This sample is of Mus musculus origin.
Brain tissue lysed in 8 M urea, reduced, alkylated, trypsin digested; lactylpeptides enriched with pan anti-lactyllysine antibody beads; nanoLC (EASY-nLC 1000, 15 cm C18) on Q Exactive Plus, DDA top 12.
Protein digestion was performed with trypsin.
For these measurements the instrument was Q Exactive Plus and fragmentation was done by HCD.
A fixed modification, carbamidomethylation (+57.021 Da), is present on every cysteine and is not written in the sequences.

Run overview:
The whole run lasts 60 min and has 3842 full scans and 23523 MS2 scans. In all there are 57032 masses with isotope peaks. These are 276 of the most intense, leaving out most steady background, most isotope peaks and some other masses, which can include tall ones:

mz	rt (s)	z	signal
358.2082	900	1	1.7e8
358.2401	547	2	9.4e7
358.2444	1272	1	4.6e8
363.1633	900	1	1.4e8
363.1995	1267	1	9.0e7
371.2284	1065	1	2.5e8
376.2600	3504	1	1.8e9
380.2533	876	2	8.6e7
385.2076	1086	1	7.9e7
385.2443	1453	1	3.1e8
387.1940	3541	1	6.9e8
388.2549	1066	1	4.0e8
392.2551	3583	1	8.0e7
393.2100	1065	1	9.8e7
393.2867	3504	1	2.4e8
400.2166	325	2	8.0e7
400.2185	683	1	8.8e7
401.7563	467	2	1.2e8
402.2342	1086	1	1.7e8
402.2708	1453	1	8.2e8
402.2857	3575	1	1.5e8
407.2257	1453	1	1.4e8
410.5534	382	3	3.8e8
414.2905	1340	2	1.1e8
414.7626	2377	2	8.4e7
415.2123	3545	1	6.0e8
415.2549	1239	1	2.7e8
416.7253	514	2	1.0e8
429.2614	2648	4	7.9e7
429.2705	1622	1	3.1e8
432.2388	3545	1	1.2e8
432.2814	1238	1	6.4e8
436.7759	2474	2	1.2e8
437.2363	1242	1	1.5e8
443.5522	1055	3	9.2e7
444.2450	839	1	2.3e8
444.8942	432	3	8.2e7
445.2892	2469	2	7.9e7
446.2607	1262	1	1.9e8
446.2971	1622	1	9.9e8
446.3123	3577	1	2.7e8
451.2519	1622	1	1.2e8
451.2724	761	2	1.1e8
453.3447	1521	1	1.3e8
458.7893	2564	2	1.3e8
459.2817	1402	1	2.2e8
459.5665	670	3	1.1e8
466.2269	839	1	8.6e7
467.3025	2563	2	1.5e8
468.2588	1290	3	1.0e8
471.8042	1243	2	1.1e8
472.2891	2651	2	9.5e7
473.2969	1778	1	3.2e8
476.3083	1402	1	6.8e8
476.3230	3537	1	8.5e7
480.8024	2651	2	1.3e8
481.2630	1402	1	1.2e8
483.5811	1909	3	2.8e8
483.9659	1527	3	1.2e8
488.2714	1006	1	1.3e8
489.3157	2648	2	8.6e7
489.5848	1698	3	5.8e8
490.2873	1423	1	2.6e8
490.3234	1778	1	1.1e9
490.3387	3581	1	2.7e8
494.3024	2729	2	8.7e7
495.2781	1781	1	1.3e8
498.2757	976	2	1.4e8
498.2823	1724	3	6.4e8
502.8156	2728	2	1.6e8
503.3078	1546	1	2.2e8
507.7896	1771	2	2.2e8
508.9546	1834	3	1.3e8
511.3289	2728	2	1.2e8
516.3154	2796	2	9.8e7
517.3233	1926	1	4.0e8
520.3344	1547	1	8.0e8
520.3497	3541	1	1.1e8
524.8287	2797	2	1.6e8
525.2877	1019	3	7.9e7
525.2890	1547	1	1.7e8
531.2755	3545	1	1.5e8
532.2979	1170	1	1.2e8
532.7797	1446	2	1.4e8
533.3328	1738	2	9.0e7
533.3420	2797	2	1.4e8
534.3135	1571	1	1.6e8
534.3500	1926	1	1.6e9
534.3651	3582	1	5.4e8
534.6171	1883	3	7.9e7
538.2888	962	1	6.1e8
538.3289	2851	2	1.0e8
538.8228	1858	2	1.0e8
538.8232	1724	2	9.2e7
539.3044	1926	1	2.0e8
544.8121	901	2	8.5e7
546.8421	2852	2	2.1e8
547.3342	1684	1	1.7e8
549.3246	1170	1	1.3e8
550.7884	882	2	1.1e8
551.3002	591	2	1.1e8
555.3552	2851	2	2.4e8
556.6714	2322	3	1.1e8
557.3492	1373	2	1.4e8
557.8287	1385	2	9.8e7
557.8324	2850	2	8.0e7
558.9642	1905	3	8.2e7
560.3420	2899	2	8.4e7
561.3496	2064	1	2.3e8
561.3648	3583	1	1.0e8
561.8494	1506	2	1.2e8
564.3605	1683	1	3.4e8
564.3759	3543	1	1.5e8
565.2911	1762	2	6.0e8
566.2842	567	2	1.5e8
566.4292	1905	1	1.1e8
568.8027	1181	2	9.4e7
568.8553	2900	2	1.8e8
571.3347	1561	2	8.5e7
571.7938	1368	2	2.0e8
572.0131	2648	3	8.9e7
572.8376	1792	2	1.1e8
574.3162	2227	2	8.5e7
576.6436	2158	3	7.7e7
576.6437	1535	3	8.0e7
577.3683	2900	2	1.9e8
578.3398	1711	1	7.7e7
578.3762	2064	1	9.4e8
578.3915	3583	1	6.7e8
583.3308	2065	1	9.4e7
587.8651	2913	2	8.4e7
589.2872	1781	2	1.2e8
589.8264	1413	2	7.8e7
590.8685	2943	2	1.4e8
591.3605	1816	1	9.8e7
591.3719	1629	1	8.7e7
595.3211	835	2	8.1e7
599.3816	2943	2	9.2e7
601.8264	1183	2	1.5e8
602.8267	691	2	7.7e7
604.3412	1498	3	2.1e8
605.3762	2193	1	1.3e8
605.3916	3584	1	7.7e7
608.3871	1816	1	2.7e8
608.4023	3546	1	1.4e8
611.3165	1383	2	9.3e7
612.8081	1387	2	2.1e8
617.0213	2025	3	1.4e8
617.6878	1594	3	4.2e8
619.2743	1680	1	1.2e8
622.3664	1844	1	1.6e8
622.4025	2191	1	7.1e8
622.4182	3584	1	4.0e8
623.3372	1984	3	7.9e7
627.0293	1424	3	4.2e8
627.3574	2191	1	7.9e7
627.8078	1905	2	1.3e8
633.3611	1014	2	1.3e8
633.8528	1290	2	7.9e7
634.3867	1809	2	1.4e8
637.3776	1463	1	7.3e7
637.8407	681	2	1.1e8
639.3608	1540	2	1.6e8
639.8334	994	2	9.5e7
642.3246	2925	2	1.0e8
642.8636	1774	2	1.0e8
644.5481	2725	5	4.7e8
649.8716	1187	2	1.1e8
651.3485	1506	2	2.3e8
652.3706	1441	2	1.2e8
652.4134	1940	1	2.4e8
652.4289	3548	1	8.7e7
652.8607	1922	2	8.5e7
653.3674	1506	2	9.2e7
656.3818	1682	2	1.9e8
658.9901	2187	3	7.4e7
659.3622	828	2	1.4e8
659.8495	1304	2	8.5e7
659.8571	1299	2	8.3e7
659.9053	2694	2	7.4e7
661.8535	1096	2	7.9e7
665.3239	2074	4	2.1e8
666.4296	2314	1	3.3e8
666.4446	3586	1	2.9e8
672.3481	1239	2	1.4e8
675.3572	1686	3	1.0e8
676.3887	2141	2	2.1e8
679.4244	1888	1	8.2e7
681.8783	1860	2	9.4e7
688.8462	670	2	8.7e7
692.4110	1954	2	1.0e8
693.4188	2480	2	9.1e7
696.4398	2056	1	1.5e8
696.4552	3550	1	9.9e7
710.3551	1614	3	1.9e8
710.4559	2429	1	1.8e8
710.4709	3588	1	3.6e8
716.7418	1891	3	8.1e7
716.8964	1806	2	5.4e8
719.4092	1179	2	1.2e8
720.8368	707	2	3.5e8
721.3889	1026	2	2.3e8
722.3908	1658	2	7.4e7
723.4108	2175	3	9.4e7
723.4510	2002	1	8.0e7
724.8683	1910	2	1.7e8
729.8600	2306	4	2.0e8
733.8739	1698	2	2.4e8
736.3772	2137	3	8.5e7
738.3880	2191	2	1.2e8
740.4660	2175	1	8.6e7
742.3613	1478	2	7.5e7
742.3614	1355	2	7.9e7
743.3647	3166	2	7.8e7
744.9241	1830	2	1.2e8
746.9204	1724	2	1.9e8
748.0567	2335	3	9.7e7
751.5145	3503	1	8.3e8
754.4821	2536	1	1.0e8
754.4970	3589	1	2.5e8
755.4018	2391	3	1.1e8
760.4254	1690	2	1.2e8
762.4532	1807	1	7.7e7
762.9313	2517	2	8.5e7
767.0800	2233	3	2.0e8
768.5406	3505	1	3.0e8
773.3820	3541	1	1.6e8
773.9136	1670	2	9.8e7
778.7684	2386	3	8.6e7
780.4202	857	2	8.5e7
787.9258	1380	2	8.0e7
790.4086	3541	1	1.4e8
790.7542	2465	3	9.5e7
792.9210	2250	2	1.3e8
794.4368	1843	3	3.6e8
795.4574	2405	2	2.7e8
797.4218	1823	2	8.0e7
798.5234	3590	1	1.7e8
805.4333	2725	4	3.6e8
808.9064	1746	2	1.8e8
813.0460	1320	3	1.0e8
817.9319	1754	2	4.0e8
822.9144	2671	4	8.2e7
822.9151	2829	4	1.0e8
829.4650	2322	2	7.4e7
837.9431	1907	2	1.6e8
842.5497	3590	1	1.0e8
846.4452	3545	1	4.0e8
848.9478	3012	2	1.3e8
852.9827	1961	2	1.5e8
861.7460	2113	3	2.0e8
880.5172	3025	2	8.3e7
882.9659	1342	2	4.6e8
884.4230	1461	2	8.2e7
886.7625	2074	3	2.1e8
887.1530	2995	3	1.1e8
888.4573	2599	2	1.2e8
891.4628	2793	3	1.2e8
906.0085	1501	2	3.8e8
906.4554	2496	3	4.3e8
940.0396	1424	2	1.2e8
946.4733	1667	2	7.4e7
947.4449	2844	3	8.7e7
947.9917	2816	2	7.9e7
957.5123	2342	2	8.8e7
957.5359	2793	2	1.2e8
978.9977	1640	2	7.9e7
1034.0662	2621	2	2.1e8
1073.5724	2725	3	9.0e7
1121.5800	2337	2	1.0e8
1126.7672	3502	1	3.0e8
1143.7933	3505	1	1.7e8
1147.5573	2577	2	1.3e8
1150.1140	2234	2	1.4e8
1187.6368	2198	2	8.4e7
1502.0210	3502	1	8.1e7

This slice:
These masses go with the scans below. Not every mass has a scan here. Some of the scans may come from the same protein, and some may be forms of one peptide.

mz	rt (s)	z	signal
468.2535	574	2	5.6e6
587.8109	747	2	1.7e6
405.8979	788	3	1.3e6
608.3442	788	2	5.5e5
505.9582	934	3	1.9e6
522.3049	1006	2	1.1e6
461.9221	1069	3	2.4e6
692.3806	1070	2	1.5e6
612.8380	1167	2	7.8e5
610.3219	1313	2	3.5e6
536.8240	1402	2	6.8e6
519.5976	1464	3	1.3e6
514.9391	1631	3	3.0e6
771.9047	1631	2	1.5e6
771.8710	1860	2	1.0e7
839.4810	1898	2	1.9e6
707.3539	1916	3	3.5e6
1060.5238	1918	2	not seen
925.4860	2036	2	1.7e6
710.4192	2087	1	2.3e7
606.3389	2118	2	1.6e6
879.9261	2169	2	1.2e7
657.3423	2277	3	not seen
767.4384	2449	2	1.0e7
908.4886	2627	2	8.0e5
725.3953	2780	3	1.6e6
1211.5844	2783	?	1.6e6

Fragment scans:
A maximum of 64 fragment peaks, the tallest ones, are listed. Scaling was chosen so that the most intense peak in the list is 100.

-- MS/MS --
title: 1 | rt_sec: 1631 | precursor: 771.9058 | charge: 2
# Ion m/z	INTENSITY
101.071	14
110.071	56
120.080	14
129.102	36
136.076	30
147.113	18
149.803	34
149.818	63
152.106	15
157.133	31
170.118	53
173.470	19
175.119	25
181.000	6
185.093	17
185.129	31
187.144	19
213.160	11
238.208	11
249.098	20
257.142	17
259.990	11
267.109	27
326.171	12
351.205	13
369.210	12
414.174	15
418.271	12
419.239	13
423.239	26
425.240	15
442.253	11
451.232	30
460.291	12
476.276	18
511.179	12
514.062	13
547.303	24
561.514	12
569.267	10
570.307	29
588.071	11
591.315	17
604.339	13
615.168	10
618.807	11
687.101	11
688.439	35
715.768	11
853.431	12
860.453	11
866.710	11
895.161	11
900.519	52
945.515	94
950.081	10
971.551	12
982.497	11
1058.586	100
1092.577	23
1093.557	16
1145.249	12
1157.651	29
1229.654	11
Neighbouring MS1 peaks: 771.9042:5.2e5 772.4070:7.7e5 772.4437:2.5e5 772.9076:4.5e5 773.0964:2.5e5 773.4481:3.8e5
Ions assigned:
147.113,y1
476.276,y3
604.339,y4
945.515,y7
1092.577,y8
1229.654,y9
185.129,b2
451.232,b4
129.102,y1-H2O
157.133,a2
423.239,a4
101.071,imm. Q
110.071,imm. H
120.080,imm. F
Call: ALEHFPMLQK[+86.0368]DK
Est. probability: 0.90
From: Glycerol-3-phosphate dehydrogenase, mitochondrial (Gpd2, Q64521)

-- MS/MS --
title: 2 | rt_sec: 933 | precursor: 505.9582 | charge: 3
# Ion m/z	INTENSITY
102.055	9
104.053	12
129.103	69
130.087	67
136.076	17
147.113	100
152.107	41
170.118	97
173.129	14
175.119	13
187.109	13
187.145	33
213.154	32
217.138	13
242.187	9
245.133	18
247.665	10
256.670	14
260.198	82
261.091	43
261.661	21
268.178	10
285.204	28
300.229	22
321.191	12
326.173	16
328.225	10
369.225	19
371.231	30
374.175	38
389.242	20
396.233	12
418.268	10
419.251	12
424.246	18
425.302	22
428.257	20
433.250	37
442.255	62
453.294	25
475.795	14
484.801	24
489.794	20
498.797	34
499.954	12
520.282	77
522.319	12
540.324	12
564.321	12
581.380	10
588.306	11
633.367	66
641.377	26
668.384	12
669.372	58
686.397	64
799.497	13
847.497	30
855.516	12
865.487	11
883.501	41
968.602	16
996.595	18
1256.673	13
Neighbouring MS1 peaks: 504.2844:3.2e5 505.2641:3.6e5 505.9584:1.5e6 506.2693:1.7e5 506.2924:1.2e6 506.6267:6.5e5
Ions assigned:
147.113,y1
260.198,y2
389.242,y3
520.282,y4
633.367,y5
847.497,y6
424.246,y6++
285.204,b2
453.294,b4
540.324,b5
669.372,b6
883.501,b7
442.255,b7++
996.595,b8
498.797,b8++
564.321,b9++
1256.673,b10
129.103,y1-H2O
130.087,y1-NH3
242.187,y2-H2O
371.231,y3-H2O
268.178,b2-NH3
522.319,b5-H2O
261.661,b5-H2O++
865.487,b7-H2O
433.250,b7-H2O++
489.794,b8-H2O++
425.302,a4
641.377,a6
499.954,precursor-H2O+++
217.138,int IM-CO
245.133,int IM
261.091,int ME
300.229,int K[+86.0368]I-CO
328.225,int K[+86.0368]I
374.175,int IME
588.306,int EK[+86.0368]IM
102.055,imm. E
104.053,imm. M
Call: RKPASEK[+86.0368]IMEIK
Est. probability: 0.90
From: Disks large homolog 1 (Dlg1, Q811D0)

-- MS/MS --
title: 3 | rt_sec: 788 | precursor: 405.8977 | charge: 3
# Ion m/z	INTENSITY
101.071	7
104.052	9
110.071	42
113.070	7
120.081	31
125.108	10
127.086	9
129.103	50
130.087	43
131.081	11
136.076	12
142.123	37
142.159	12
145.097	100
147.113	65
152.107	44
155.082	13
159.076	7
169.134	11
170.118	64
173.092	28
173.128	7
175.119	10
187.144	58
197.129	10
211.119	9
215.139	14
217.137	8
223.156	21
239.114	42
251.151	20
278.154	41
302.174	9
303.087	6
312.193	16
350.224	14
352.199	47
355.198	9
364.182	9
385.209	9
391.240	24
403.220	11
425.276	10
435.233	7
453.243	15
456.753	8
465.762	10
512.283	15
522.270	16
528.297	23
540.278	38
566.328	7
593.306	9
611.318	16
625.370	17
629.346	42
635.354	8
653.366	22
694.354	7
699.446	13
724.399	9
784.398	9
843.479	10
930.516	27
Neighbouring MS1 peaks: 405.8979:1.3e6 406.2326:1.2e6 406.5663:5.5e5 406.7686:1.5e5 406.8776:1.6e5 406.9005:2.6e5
Ions assigned:
147.113,y1
278.154,y2
391.240,y3
528.297,y4
629.346,y5
843.479,y6
930.516,y7
465.762,y7++
215.139,b2
129.103,y1-H2O
130.087,y1-NH3
456.753,y7-H2O++
197.129,b2-H2O
355.198,b4-H2O
187.144,a2
352.199,int THI
385.209,int SK[+86.0368]T-H2O
403.220,int SK[+86.0368]T
435.233,int K[+86.0368]TH-H2O
453.243,int K[+86.0368]TH
540.278,int SK[+86.0368]TH
566.328,int K[+86.0368]THI
104.052,imm. M
110.071,imm. H
Call: LTASK[+86.0368]THIMK
Est. probability: 0.90
From: TIP41-like protein (Tiprl, Q8BH58)

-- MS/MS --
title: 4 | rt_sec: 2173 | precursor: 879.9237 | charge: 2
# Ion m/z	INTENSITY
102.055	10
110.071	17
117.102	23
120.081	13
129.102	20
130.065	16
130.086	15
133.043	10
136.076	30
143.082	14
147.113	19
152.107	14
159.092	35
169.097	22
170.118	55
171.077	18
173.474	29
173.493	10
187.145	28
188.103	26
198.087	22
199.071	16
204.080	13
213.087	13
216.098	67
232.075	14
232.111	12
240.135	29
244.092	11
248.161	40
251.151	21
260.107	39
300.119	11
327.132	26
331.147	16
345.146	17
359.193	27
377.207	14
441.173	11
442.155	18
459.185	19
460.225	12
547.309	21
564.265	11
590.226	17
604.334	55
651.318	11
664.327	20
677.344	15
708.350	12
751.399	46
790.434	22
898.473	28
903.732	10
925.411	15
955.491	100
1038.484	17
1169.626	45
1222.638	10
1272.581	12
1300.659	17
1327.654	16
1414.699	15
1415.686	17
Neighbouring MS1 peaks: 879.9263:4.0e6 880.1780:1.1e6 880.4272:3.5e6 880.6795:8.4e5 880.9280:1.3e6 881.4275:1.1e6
Ions assigned:
147.113,y1
248.161,y2
377.207,y3
547.309,y5
604.334,y6
751.399,y7
898.473,y8
955.491,y9
1169.626,y10
1300.659,y11
1414.699,y12
216.098,b2
345.146,b3
459.185,b4
590.226,b5
129.102,y1-H2O
130.086,y1-NH3
359.193,y3-H2O
198.087,b2-H2O
199.071,b2-NH3
327.132,b3-H2O
441.173,b4-H2O
442.155,b4-NH3
188.103,a2
244.092,int EN
460.225,int NMK[+86.0368]
102.055,imm. E
120.081,imm. F
Call: NTENMK[+86.0368]GFFGGLETK
Est. probability: 0.90
From: Uncharacterized protein KIAA0513 (Kiaa0513, Q8R0A7)

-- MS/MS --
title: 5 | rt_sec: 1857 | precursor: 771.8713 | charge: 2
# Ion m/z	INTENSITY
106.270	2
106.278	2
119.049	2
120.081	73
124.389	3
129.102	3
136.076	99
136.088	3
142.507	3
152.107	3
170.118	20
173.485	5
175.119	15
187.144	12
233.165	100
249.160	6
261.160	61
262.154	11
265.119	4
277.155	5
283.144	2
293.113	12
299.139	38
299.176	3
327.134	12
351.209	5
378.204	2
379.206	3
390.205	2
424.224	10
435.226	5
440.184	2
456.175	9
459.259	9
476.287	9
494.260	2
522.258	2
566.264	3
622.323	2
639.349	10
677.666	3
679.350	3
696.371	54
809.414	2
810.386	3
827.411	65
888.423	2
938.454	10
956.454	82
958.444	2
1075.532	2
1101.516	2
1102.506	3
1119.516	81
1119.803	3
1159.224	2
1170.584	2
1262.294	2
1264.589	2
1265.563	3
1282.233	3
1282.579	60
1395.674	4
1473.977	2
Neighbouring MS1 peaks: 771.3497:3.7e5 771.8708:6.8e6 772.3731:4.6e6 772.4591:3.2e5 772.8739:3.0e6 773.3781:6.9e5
Ions assigned:
175.119,y1
262.154,y2
476.287,y3
639.349,y4
696.371,y5
827.411,y6
956.454,y7
1119.516,y8
1282.579,y9
1395.674,y10
261.160,b2
424.224,b3
459.259,y3-NH3
622.323,y4-NH3
679.350,y5-NH3
810.386,y6-NH3
1101.516,y8-H2O
1265.563,y9-NH3
233.165,a2
249.160,int LY-CO
265.119,int YE-CO
277.155,int LY
293.113,int YE
299.139,int YY-CO
327.134,int YY
378.204,int YK[+86.0368]
435.226,int GYK[+86.0368]
456.175,int YYE
522.258,int GYK[+86.0368]S
566.264,int MGYK[+86.0368]
120.081,imm. F
136.076,imm. Y
Call: FLYYEMGYK[+86.0368]SR
Est. probability: 0.90
From: Glycerol-3-phosphate dehydrogenase, mitochondrial (Gpd2, Q64521)

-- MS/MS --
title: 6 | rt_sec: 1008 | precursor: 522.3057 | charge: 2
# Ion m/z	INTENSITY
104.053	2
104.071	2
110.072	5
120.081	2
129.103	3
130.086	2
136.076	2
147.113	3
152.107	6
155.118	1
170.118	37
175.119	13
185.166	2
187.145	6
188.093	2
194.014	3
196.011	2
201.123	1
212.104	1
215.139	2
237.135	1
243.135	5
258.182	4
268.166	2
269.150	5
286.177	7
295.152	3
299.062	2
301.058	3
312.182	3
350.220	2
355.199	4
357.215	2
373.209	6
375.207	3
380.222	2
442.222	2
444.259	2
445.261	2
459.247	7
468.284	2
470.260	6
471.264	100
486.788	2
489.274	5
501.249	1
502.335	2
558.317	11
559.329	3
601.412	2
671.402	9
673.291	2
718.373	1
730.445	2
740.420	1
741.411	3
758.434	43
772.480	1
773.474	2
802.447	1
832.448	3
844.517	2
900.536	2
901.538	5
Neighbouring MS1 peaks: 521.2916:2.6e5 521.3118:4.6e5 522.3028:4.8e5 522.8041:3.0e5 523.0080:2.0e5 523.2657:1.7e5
Ions assigned:
175.119,y1
312.182,y2
459.247,y3
558.317,y4
671.402,y5
758.434,y6
486.788,y7++
286.177,b2
373.209,b3
295.152,y2-NH3
442.222,y3-NH3
740.420,y6-H2O
741.411,y6-NH3
268.166,b2-H2O
269.150,b2-NH3
355.199,b3-H2O
468.284,b4-H2O
258.182,a2
110.072,imm. H
120.081,imm. F
Call: AK[+86.0368]SIVFHR
Est. probability: 0.90
From: GTP-binding nuclear protein Ran (Ran, P62827)

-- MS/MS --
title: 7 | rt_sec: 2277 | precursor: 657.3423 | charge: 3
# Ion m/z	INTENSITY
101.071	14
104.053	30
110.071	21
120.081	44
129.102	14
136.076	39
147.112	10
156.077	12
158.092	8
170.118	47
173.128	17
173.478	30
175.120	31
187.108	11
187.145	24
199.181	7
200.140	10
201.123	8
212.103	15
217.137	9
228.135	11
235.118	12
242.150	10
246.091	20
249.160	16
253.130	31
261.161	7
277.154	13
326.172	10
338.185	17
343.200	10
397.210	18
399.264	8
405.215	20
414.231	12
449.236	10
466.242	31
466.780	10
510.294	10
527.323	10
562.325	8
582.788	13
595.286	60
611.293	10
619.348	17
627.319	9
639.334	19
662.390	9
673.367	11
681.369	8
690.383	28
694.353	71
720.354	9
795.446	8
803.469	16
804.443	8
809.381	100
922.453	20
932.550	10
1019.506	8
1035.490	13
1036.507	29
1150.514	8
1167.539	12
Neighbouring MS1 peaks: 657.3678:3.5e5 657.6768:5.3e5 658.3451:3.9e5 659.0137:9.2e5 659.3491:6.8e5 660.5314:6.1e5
Ions assigned:
175.120,y1
338.185,y2
466.242,y3
595.286,y4
694.353,y5
809.381,y6
1036.507,y8
1167.539,y9
277.154,b2
405.215,b3
619.348,b4
690.383,b5
803.469,b6
158.092,y1-NH3
1150.514,y9-NH3
249.160,a2
662.390,a5
200.140,int NL-CO
228.135,int NL
242.150,int LQ
246.091,int MN
343.200,int QK[+86.0368]
399.264,int K[+86.0368]AI
527.323,int LQK[+86.0368]A
101.071,imm. Q
104.053,imm. M
136.076,imm. Y
Call: YLQK[+86.0368]AIMNLDVEQYR
Est. probability: 0.90
From: Glycerol-3-phosphate dehydrogenase, mitochondrial (Gpd2, Q64521)

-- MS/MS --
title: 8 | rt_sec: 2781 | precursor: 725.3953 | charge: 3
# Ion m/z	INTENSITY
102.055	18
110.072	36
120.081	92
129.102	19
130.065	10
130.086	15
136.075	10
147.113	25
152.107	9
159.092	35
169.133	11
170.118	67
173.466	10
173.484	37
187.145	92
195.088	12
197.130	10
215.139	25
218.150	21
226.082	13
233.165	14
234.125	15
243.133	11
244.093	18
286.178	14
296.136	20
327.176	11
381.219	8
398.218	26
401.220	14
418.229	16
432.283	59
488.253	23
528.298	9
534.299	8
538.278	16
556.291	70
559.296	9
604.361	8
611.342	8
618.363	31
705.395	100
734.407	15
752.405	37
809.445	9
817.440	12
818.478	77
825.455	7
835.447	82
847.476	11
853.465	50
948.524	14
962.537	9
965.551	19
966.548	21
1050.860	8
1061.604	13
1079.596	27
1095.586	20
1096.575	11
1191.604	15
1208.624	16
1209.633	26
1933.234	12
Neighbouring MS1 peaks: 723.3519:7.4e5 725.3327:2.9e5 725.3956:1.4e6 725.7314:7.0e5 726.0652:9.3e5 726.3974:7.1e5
Ions assigned:
147.113,y1
218.150,y2
432.283,y3
618.363,y4
705.395,y5
818.478,y6
965.551,y7
1079.596,y8
1208.624,y9
398.218,b3
556.291,b5
327.176,b6++
752.405,b7
853.465,b8
966.548,b9
1095.586,b10
1209.633,b11
129.102,y1-H2O
130.086,y1-NH3
538.278,b5-H2O
734.407,b7-H2O
835.447,b8-H2O
418.229,b8-H2O++
948.524,b9-H2O
1191.604,b11-H2O
233.165,a2
528.298,a5
169.133,int PV-CO
187.145,int TI-CO
195.088,int HG
197.130,int PV
215.139,int TI
226.082,int EN-H2O
243.133,int IE
244.093,int EN
286.178,int K[+86.0368]A
296.136,int HGT
401.220,int WK[+86.0368]
488.253,int SWK[+86.0368]
102.055,imm. E
110.072,imm. H
120.081,imm. F
159.092,imm. W
Call: LFHGTPVTIENFLSWK[+86.0368]AK
Est. probability: 0.90
From: RWD domain-containing protein 1 (Rwdd1, Q9CQK7)

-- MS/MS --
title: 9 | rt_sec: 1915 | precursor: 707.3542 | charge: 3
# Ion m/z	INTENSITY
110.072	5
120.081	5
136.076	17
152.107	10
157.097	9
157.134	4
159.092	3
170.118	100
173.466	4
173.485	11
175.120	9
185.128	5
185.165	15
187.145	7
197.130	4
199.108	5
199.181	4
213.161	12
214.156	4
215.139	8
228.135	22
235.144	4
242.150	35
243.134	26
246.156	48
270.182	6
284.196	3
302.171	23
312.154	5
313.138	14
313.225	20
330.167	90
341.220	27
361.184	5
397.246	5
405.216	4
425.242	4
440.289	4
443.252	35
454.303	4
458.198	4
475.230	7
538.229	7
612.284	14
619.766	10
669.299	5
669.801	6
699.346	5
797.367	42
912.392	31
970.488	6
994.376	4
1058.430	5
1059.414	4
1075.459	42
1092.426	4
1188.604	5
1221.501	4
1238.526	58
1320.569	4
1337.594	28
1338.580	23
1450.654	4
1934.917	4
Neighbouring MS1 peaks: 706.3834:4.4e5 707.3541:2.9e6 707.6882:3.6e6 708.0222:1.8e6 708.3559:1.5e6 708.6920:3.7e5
Ions assigned:
175.120,y1
246.156,y2
361.184,y3
475.230,y4
612.284,y5
797.367,y7
912.392,y8
1075.459,y9
538.229,y9++
1238.526,y10
619.766,y10++
1337.594,y11
669.299,y11++
330.167,b2
443.252,b3
458.198,y4-NH3
1058.430,y9-NH3
1221.501,y10-NH3
1320.569,y11-NH3
312.154,b2-H2O
313.138,b2-NH3
425.242,b3-H2O
302.171,a2
157.097,int VG
157.134,int AI-CO
185.128,int AI
185.165,int LV-CO
213.161,int LV
228.135,int VGA
242.150,int GAI
270.182,int LVG
284.196,int AIV
341.220,int LVGA
110.072,imm. H
136.076,imm. Y
669.801,y11++ iso1
Call: DK[+86.0368]LVGAIVYYDGQHNDAR
Est. probability: 0.90
From: Glycerol-3-phosphate dehydrogenase, mitochondrial (Gpd2, Q64521)

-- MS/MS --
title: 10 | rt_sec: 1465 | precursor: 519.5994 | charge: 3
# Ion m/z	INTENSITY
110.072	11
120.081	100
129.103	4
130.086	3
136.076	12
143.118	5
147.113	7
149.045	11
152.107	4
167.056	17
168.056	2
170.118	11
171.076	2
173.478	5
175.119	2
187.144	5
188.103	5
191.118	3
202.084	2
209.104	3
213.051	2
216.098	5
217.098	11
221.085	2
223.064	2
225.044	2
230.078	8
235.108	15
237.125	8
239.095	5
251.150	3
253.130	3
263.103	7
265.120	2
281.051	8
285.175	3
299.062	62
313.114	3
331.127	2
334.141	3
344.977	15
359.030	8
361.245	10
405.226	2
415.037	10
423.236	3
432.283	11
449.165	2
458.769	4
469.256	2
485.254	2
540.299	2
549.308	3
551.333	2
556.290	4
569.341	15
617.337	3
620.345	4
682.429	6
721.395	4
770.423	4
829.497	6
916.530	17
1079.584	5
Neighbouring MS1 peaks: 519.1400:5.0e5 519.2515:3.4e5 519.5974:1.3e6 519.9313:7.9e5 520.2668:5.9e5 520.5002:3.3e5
Ions assigned:
147.113,y1
361.245,y2
432.283,y3
569.341,y4
285.175,y4++
682.429,y5
829.497,y6
916.530,y7
458.769,y7++
1079.584,y8
540.299,y8++
263.103,b2
129.103,y1-H2O
130.086,y1-NH3
551.333,y4-H2O
235.108,a2
188.103,int NT-CO
202.084,int DN-CO
209.104,int HA
216.098,int NT
230.078,int DN
237.125,int TY-CO
251.150,int IH
265.120,int TY
313.114,int DNT-H2O
331.127,int DNT
423.236,int HAK[+86.0368]
469.256,int FIHA
485.254,int SFIH
110.072,imm. H
120.081,imm. F
136.076,imm. Y
Call: FDNTYSFIHAK[+86.0368]K
Est. probability: 0.90
From: SEC14-like protein 2 (Sec14l2, Q99J08)

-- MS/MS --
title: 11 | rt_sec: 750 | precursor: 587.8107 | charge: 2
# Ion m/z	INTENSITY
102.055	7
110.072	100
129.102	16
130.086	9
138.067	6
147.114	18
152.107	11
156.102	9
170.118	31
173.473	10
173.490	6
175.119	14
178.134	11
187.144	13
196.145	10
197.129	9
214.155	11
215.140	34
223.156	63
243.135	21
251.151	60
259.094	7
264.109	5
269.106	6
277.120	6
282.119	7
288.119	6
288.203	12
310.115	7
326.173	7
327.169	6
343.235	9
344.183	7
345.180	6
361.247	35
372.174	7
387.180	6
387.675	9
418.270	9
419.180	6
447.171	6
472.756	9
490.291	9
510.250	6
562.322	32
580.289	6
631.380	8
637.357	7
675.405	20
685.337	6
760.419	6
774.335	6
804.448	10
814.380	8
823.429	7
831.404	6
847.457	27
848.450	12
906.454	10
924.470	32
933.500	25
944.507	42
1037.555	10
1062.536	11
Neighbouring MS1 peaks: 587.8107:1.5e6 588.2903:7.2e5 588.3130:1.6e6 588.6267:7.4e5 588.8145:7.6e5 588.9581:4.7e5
Ions assigned:
147.114,y1
361.247,y2
490.291,y3
637.357,y4
823.429,y6
924.470,y7
1037.555,y8
251.151,b2
685.337,b6
814.380,b7
129.102,y1-H2O
130.086,y1-NH3
343.235,y2-H2O
906.454,y7-H2O
223.156,a2
288.119,int TGE
102.055,imm. E
110.072,imm. H
Call: HLTGEFEK[+86.0368]K
Est. probability: 0.90
From: GTP-binding nuclear protein Ran (Ran, P62827)

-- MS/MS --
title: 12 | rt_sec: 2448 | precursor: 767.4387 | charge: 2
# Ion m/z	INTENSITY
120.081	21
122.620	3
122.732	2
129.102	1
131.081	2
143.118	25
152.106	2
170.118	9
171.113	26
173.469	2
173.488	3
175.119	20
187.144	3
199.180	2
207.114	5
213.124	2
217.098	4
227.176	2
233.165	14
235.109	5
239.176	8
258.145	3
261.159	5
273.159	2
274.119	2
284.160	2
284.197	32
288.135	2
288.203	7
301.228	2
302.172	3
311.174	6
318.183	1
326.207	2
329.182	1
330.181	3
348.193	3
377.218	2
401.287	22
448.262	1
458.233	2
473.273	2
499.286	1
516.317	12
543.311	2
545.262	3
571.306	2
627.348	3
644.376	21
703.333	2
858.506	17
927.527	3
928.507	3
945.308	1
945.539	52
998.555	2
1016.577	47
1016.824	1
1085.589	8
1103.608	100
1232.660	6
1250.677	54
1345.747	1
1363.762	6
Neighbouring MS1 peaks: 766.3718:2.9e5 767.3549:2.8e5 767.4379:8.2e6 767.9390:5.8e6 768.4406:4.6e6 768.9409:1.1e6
Ions assigned:
175.119,y1
288.203,y2
401.287,y3
516.317,y4
644.376,y5
858.506,y6
945.539,y7
473.273,y7++
1016.577,y8
1103.608,y9
1250.677,y10
1363.762,y11
171.113,b2
284.197,b3
499.286,y4-NH3
627.348,y5-NH3
927.527,y7-H2O
928.507,y7-NH3
1085.589,y9-H2O
1232.660,y10-H2O
1345.747,y11-H2O
143.118,a2
199.180,int LL-CO
207.114,int FS-CO
217.098,int FS-H2O
227.176,int LL
233.165,int LF-CO
235.109,int FS
261.159,int LF
284.160,int SK[+86.0368]-H2O
302.172,int SK[+86.0368]
330.181,int LFS-H2O
348.193,int LFS
545.262,int SK[+86.0368]QD
571.306,int K[+86.0368]QDL
120.081,imm. F
Call: GLLFSASK[+86.0368]QDLLR
Est. probability: 0.90
From: SEC14-like protein 2 (Sec14l2, Q99J08)

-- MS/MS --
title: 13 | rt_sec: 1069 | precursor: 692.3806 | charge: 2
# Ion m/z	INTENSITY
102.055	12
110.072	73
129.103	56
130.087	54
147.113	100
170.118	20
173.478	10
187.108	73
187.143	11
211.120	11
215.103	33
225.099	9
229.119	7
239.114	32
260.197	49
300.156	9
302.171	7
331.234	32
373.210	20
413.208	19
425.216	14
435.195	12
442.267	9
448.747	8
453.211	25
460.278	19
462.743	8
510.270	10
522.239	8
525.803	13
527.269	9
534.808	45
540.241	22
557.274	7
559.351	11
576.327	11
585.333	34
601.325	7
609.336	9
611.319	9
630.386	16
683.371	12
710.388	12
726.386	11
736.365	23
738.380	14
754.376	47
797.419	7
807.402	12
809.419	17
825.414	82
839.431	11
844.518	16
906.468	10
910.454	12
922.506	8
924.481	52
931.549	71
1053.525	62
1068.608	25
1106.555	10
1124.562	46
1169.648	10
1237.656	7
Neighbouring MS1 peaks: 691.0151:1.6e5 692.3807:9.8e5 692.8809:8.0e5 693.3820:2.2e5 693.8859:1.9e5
Ions assigned:
147.113,y1
260.197,y2
331.234,y3
460.278,y4
559.351,y5
630.386,y6
844.518,y7
931.549,y8
1068.608,y9
534.808,y9++
1169.648,y10
585.333,y10++
215.103,b2
453.211,b4
540.241,b5
754.376,b6
825.414,b7
413.208,b7++
924.481,b8
462.743,b8++
1053.525,b9
527.269,b9++
1124.562,b10
1237.656,b11
129.103,y1-H2O
130.087,y1-NH3
442.267,y4-H2O
525.803,y9-H2O++
576.327,y10-H2O++
736.365,b6-H2O
807.402,b7-H2O
906.468,b8-H2O
1106.555,b10-H2O
187.108,a2
425.216,a4
797.419,a7
683.371,precursor-H2O++
211.120,int TH-CO
225.099,int HS
229.119,int VE
239.114,int TH
300.156,int AVE
302.171,int SK[+86.0368]
373.210,int SK[+86.0368]A
510.270,int HSK[+86.0368]A
102.055,imm. E
110.072,imm. H
Call: DVTHSK[+86.0368]AVEALK
Est. probability: 0.90
From: Disks large homolog 1 (Dlg1, Q811D0)

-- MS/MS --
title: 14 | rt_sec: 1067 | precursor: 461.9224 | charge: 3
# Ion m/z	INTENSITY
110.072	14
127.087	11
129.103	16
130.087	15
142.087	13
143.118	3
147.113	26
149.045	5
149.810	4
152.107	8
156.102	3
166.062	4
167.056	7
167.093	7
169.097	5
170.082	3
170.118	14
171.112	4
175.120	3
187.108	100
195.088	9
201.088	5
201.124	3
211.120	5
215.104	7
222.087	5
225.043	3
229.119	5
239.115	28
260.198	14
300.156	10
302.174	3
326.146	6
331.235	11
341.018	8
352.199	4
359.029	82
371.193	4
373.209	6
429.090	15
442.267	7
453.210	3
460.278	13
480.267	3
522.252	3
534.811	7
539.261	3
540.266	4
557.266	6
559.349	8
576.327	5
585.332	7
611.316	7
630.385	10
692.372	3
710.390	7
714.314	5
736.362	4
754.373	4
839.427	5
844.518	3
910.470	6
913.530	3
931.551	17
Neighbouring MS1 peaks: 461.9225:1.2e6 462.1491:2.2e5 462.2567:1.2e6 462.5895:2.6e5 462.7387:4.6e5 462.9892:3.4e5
Same neutral mass as scan 13, at another charge and at about the same time. Recurring here: that scan's y3, y4, y5, y6, y7, y8, y9++ and y10++.
Ions assigned:
147.113,y1
260.198,y2
331.235,y3
460.278,y4
559.349,y5
630.385,y6
844.518,y7
931.551,y8
534.811,y9++
585.332,y10++
215.104,b2
453.210,b4
754.373,b6
129.103,y1-H2O
130.087,y1-NH3
442.267,y4-H2O
913.530,y8-H2O
576.327,y10-H2O++
736.362,b6-H2O
187.108,a2
143.118,int AV-CO
171.112,int AV
201.088,int EA
201.124,int VT
211.120,int TH-CO
229.119,int VE
239.115,int TH
300.156,int AVE
302.174,int SK[+86.0368]
326.146,int THS
371.193,int AVEA
373.209,int SK[+86.0368]A
110.072,imm. H
Call: DVTHSK[+86.0368]AVEALK
Est. probability: 0.90
From: Disks large homolog 1 (Dlg1, Q811D0)

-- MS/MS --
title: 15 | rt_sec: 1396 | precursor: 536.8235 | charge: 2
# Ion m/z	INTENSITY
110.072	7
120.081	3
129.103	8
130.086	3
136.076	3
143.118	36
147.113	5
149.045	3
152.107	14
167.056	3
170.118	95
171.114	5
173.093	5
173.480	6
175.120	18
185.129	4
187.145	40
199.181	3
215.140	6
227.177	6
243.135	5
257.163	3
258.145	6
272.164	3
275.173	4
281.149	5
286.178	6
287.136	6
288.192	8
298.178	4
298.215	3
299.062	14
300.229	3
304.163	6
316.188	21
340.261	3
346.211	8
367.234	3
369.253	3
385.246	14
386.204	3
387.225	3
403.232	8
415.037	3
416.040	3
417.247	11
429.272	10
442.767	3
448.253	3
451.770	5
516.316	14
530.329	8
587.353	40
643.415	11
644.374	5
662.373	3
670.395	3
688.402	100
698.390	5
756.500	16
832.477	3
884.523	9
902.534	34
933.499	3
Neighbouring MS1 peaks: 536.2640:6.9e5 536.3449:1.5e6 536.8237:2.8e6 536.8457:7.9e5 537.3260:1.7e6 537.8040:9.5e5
Ions assigned:
175.120,y1
304.163,y2
403.232,y3
516.316,y4
587.353,y5
688.402,y6
902.534,y7
451.770,y7++
171.114,b2
385.246,b3
287.136,y2-NH3
386.204,y3-NH3
670.395,y6-H2O
884.523,y7-H2O
442.767,y7-H2O++
367.234,b3-H2O
143.118,a2
173.093,int TA
185.129,int AL
286.178,int TAL
288.192,int K[+86.0368]T-CO
298.178,int K[+86.0368]T-H2O
316.188,int K[+86.0368]T
387.225,int K[+86.0368]TA
429.272,int LK[+86.0368]T
Call: GLK[+86.0368]TALVER
Est. probability: 0.90
From: Glycerol-3-phosphate dehydrogenase, mitochondrial (Gpd2, Q64521)

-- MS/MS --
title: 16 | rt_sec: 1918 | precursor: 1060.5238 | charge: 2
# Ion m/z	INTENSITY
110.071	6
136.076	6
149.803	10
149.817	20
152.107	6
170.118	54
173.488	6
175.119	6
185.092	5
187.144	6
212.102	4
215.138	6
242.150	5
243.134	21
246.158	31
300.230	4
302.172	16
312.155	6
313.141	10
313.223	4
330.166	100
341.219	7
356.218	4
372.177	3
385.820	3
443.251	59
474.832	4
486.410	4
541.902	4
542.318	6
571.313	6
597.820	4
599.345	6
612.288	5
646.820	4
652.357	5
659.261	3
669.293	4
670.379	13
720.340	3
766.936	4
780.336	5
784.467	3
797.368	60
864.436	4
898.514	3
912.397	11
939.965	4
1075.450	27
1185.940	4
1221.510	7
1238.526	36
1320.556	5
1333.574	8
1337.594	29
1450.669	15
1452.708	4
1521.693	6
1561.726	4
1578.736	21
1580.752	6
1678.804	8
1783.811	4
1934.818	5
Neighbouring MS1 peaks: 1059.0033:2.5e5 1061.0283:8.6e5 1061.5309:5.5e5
The same neutral mass as scan 9, in a different charge state and at about the same time. Recurring here: that scan's y2, y5, y7, y8, y9, y10, y11 and y11++.
Ions assigned:
175.119,y1
246.158,y2
612.288,y5
797.368,y7
912.397,y8
1075.450,y9
1238.526,y10
1337.594,y11
669.293,y11++
1450.669,y12
1521.693,y13
1578.736,y14
330.166,b2
443.251,b3
542.318,b4
599.345,b5
670.379,b6
780.336,y7-NH3
1221.510,y10-NH3
1320.556,y11-NH3
1561.726,y14-NH3
312.155,b2-H2O
313.141,b2-NH3
652.357,b6-H2O
302.172,a2
242.150,int GAI
341.219,int LVGA
110.071,imm. H
136.076,imm. Y
Call: DK[+86.0368]LVGAIVYYDGQHNDAR
Est. probability: 0.90
From: Glycerol-3-phosphate dehydrogenase, mitochondrial (Gpd2, Q64521)

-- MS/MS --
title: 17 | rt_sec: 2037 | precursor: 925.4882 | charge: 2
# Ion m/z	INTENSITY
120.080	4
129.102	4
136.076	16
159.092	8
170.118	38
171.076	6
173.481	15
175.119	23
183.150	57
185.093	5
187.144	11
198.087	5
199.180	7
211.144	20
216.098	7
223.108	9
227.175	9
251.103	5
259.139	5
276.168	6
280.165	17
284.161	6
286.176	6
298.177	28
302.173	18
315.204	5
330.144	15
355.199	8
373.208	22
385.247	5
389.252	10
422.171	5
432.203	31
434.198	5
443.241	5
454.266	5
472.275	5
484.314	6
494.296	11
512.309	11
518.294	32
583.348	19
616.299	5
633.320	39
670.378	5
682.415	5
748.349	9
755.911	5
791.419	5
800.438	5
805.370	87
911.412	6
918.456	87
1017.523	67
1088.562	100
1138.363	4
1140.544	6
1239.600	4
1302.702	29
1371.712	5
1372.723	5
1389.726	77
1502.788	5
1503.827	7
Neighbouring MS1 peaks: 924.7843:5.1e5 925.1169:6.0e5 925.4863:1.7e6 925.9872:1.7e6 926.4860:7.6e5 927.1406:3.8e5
Ions assigned:
175.119,y1
276.168,y2
389.252,y3
518.294,y4
633.320,y5
748.349,y6
805.370,y7
918.456,y8
1017.523,y9
1088.562,y10
1302.702,y11
1389.726,y12
800.438,y14++
251.103,b2
259.139,y2-NH3
616.299,y5-NH3
1371.712,y12-H2O
330.144,b3-H2O
223.108,a2
183.150,int PI-CO
185.093,int SP
211.144,int PI
280.165,int SPI-H2O
284.161,int SK[+86.0368]-H2O
286.176,int K[+86.0368]A
298.177,int SPI
302.173,int SK[+86.0368]
355.199,int SK[+86.0368]A-H2O
373.208,int SK[+86.0368]A
385.247,int K[+86.0368]AV
472.275,int SK[+86.0368]AV
512.309,int PISK[+86.0368]
583.348,int PISK[+86.0368]A
682.415,int PISK[+86.0368]AV
136.076,imm. Y
1372.723,y12-H2O iso1
Call: YSPISK[+86.0368]AVLGDDEITR
Est. probability: 0.90
From: Disks large homolog 1 (Dlg1, Q811D0)

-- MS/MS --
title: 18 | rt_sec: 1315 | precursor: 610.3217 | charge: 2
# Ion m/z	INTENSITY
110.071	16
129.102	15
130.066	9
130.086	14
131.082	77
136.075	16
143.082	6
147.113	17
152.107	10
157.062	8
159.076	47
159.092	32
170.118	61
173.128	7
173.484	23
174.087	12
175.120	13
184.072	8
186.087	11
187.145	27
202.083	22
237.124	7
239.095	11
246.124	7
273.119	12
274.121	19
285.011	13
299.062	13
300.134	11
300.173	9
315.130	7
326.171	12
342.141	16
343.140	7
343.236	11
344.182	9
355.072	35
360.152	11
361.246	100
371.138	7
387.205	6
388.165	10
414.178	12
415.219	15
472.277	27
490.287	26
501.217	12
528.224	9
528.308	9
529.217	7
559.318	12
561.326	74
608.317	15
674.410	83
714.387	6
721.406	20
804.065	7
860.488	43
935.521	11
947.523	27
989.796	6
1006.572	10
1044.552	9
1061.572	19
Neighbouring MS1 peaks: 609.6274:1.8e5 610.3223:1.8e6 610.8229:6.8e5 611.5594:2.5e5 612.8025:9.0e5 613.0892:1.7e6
Ions assigned:
147.113,y1
361.246,y2
490.287,y3
561.326,y4
674.410,y5
860.488,y6
947.523,y7
1061.572,y8
159.076,b2
273.119,b3
360.152,b4
129.102,y1-H2O
130.086,y1-NH3
343.236,y2-H2O
472.277,y3-H2O
342.141,b4-H2O
528.224,b5-H2O
131.082,a2
174.087,int NS-CO
184.072,int NS-H2O
186.087,int AN
202.083,int NS
246.124,int SW-CO
274.121,int SW
300.173,int WL
326.171,int EK[+86.0368]-H2O
344.182,int EK[+86.0368]
387.205,int SWL
388.165,int NSW
415.219,int AEK[+86.0368]
528.308,int LAEK[+86.0368]
159.092,imm. W
Call: SANSWLAEK[+86.0368]K
Est. probability: 0.90
From: Uncharacterized protein KIAA0513 (Kiaa0513, Q8R0A7)

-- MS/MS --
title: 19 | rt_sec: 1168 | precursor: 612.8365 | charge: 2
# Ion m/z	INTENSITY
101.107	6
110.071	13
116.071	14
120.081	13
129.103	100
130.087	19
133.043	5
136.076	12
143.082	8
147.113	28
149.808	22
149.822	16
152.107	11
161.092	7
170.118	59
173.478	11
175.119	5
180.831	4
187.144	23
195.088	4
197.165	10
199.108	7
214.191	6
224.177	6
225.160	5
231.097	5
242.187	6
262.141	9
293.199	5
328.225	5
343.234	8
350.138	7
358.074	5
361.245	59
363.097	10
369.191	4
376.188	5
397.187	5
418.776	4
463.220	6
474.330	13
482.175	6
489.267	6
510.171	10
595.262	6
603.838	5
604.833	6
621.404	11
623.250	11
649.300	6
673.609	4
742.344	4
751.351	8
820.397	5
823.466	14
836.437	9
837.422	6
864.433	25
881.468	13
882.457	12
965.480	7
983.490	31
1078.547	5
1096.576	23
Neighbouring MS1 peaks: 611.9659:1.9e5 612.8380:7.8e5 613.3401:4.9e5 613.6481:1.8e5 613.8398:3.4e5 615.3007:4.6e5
Ions assigned:
147.113,y1
361.245,y2
474.330,y3
621.404,y4
823.466,y6
983.490,y7
1096.576,y8
242.187,b2
751.351,b6
864.433,b7
129.103,y1-H2O
130.087,y1-NH3
343.234,y2-H2O
965.480,y7-H2O
224.177,b2-H2O
225.160,b2-NH3
101.107,a1
214.191,a2
836.437,a7
603.838,precursor-H2O++
350.138,int SDF
363.097,int CSD
376.188,int DFL
463.220,int SDFL
510.171,int CSDF
120.081,imm. F
133.043,imm. C(cam)
Call: KLCSDFLK[+86.0368]K
Est. probability: 0.90
From: Uncharacterized protein KIAA0513 (Kiaa0513, Q8R0A7)

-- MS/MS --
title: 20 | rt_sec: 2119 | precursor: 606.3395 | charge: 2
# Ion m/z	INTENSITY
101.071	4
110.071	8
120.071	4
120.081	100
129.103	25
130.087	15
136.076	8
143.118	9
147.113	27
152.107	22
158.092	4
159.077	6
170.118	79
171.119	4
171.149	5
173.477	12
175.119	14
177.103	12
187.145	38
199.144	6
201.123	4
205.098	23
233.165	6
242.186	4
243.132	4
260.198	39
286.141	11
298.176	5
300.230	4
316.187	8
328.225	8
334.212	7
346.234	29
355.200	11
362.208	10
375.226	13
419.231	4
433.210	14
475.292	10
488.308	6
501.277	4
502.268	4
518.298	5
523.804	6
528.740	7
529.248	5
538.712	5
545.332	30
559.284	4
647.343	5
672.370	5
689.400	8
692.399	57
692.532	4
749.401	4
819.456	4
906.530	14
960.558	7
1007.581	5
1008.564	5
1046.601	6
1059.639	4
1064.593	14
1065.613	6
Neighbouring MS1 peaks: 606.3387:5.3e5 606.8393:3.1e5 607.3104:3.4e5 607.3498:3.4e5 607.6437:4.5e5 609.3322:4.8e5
Ions assigned:
147.113,y1
260.198,y2
375.226,y3
488.308,y4
545.332,y5
692.399,y6
906.530,y7
1007.581,y8
1064.593,y9
205.098,b2
419.231,b7++
129.103,y1-H2O
130.087,y1-NH3
242.186,y2-H2O
1046.601,y9-H2O
523.804,y9-H2O++
502.268,b4-H2O
177.103,a2
159.077,int GT
286.141,int GLD
298.176,int TK[+86.0368]-H2O
316.187,int TK[+86.0368]
334.212,int K[+86.0368]F-CO
362.208,int K[+86.0368]F
433.210,int FGLD
120.081,imm. F
Call: FGTK[+86.0368]FGLDLK
Est. probability: 0.90
From: 3-ketoacyl-CoA thiolase, mitochondrial (Acaa2, Q8BWT1)

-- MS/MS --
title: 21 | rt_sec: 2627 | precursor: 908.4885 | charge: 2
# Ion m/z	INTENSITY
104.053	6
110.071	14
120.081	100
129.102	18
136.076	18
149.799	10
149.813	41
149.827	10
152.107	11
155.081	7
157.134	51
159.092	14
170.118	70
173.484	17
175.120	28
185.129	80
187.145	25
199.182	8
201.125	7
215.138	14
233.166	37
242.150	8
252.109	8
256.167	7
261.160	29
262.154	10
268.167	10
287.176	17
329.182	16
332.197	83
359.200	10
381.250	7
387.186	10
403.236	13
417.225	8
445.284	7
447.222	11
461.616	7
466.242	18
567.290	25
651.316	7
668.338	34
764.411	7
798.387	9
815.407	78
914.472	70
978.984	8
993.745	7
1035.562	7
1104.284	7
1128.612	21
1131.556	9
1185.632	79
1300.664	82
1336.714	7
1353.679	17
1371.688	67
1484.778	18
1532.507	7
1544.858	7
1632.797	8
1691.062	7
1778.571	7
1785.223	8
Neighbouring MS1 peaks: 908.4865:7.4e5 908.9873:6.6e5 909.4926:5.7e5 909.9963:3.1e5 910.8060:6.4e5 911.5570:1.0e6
Ions assigned:
175.120,y1
262.154,y2
466.242,y4
567.290,y5
668.338,y6
815.407,y7
914.472,y8
1128.612,y9
1185.632,y10
1300.664,y11
1371.688,y12
1484.778,y13
185.129,b2
332.197,b3
445.284,b4
651.316,y6-NH3
798.387,y7-NH3
1353.679,y12-H2O
157.134,a2
233.166,int IF-CO
261.160,int IF
387.186,int DGK[+86.0368]
447.222,int FLAD
120.081,imm. F
Call: AIFLADGK[+86.0368]VFTTGFSR
Est. probability: 0.90
From: Coronin-1B (Coro1b, Q9WUM3)

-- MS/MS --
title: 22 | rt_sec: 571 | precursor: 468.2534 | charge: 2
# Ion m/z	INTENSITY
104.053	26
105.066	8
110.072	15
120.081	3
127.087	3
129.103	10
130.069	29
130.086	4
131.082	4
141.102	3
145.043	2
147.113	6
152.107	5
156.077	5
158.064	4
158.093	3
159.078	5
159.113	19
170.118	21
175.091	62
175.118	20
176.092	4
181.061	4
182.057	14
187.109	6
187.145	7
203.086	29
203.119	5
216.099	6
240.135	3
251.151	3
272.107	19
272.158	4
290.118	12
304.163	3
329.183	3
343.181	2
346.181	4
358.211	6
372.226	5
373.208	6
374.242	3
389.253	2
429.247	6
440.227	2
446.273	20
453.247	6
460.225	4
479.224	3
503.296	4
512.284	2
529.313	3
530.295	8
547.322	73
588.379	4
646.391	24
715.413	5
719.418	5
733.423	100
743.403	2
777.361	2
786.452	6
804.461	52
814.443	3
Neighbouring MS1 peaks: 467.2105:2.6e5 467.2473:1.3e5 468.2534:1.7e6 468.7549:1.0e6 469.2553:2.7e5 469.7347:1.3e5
Ions assigned:
175.118,y1
389.253,y2
446.273,y3
547.322,y4
646.391,y5
733.423,y6
804.461,y7
203.086,b2
290.118,b3
158.093,y1-NH3
372.226,y2-NH3
429.247,y3-NH3
529.313,y4-H2O
530.295,y4-NH3
715.413,y6-H2O
358.211,y6-H2O++
786.452,y7-H2O
272.107,b3-H2O
175.091,a2
131.082,int AS-CO
159.078,int AS
159.113,int SV-CO
187.109,int SV
373.208,int TGK[+86.0368]
104.053,imm. M
176.092,a2 iso1
Call: MASVTGK[+86.0368]R
Est. probability: 0.90
From: Glycerol-3-phosphate dehydrogenase, mitochondrial (Gpd2, Q64521)

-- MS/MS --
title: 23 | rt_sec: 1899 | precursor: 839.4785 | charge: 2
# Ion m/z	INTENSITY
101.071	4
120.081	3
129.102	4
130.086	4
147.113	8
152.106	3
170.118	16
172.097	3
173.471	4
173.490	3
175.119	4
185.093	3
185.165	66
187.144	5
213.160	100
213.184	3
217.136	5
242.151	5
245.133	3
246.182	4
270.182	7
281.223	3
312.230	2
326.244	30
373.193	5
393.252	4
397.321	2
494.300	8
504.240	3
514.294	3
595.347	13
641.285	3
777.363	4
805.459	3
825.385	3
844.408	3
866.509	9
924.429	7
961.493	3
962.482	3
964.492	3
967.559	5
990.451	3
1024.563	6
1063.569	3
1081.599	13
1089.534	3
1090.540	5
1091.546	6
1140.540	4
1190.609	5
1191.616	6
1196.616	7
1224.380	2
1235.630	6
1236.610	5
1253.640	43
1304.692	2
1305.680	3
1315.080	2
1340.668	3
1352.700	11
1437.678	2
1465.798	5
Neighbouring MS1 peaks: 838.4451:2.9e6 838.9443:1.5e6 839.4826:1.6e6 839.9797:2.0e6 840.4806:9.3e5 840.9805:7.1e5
Ions assigned:
147.113,y1
246.182,y2
393.252,y3
494.300,y4
595.347,y5
866.509,y7
967.559,y8
1024.563,y9
1081.599,y10
1196.616,y11
1253.640,y12
1352.700,y13
1465.798,y14
213.160,b2
326.244,b3
129.102,y1-H2O
130.086,y1-NH3
1063.569,y10-H2O
1235.630,y12-H2O
1236.610,y12-NH3
185.165,a2
270.182,int LVG
312.230,int VLV
120.081,imm. F
Call: LVLVGDGGTGK[+86.0368]TTFVK
Est. probability: 0.90
From: GTP-binding nuclear protein Ran (Ran, P62827)

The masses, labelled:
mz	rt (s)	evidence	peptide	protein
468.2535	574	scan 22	MASVTGK[+86.0368]R	Gpd2
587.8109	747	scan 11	HLTGEFEK[+86.0368]K	Ran
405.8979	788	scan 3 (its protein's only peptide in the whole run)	LTASK[+86.0368]THIMK	Tiprl (rests on one peptide)
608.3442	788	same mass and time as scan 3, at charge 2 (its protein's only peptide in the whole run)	LTASK[+86.0368]THIMK	Tiprl (rests on one peptide)
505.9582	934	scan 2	RKPASEK[+86.0368]IMEIK	Dlg1
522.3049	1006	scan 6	AK[+86.0368]SIVFHR	Ran
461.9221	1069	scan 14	DVTHSK[+86.0368]AVEALK	Dlg1
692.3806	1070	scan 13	DVTHSK[+86.0368]AVEALK	Dlg1
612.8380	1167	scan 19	KLCSDFLK[+86.0368]K	Kiaa0513
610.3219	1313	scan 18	SANSWLAEK[+86.0368]K	Kiaa0513
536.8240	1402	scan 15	GLK[+86.0368]TALVER	Gpd2
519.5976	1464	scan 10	FDNTYSFIHAK[+86.0368]K	Sec14l2
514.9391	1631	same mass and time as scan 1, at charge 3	ALEHFPMLQK[+86.0368]DK	Gpd2
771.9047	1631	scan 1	ALEHFPMLQK[+86.0368]DK	Gpd2
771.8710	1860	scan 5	FLYYEMGYK[+86.0368]SR	Gpd2
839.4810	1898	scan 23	LVLVGDGGTGK[+86.0368]TTFVK	Ran
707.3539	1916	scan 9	DK[+86.0368]LVGAIVYYDGQHNDAR	Gpd2
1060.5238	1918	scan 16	DK[+86.0368]LVGAIVYYDGQHNDAR	Gpd2
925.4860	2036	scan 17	YSPISK[+86.0368]AVLGDDEITR	Dlg1
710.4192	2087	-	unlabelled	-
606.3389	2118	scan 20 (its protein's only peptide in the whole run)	FGTK[+86.0368]FGLDLK	Acaa2 (rests on one peptide)
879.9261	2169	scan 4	NTENMK[+86.0368]GFFGGLETK	Kiaa0513
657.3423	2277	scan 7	YLQK[+86.0368]AIMNLDVEQYR	Gpd2
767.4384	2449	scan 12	GLLFSASK[+86.0368]QDLLR	Sec14l2
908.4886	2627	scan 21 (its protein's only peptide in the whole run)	AIFLADGK[+86.0368]VFTTGFSR	Coro1b (rests on one peptide)
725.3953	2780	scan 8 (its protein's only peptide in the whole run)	LFHGTPVTIENFLSWK[+86.0368]AK	Rwdd1 (rests on one peptide)
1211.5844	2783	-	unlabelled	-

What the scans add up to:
- Scans 1, 5, 7, 9, 15, 16 and 22: 6 peptides of Glycerol-3-phosphate dehydrogenase, mitochondrial (Gpd2, Q64521). These scans cover residues 92-100, 121-135, 200-227, 511-518 and 598-608 of its 727 residues.
- Scans 2, 13, 14 and 17: 3 peptides of Disks large homolog 1 (Dlg1, Q811D0). These scans cover residues 286-297, 310-321 and 447-462 of its 905 residues.
- Scans 4, 18 and 19: 3 peptides of Uncharacterized protein KIAA0513 (Kiaa0513, Q8R0A7). These scans cover residues 215-224, 233-247 and 374-382 of its 407 residues.
- Scans 6, 11 and 23: 3 peptides of GTP-binding nuclear protein Ran (Ran, P62827). These scans cover residues 13-28, 30-38 and 133-140 of its 216 residues.
- Scans 10 and 12: 2 peptides of SEC14-like protein 2 (Sec14l2, Q99J08). These scans cover residues 110-122 and 365-376 of its 403 residues.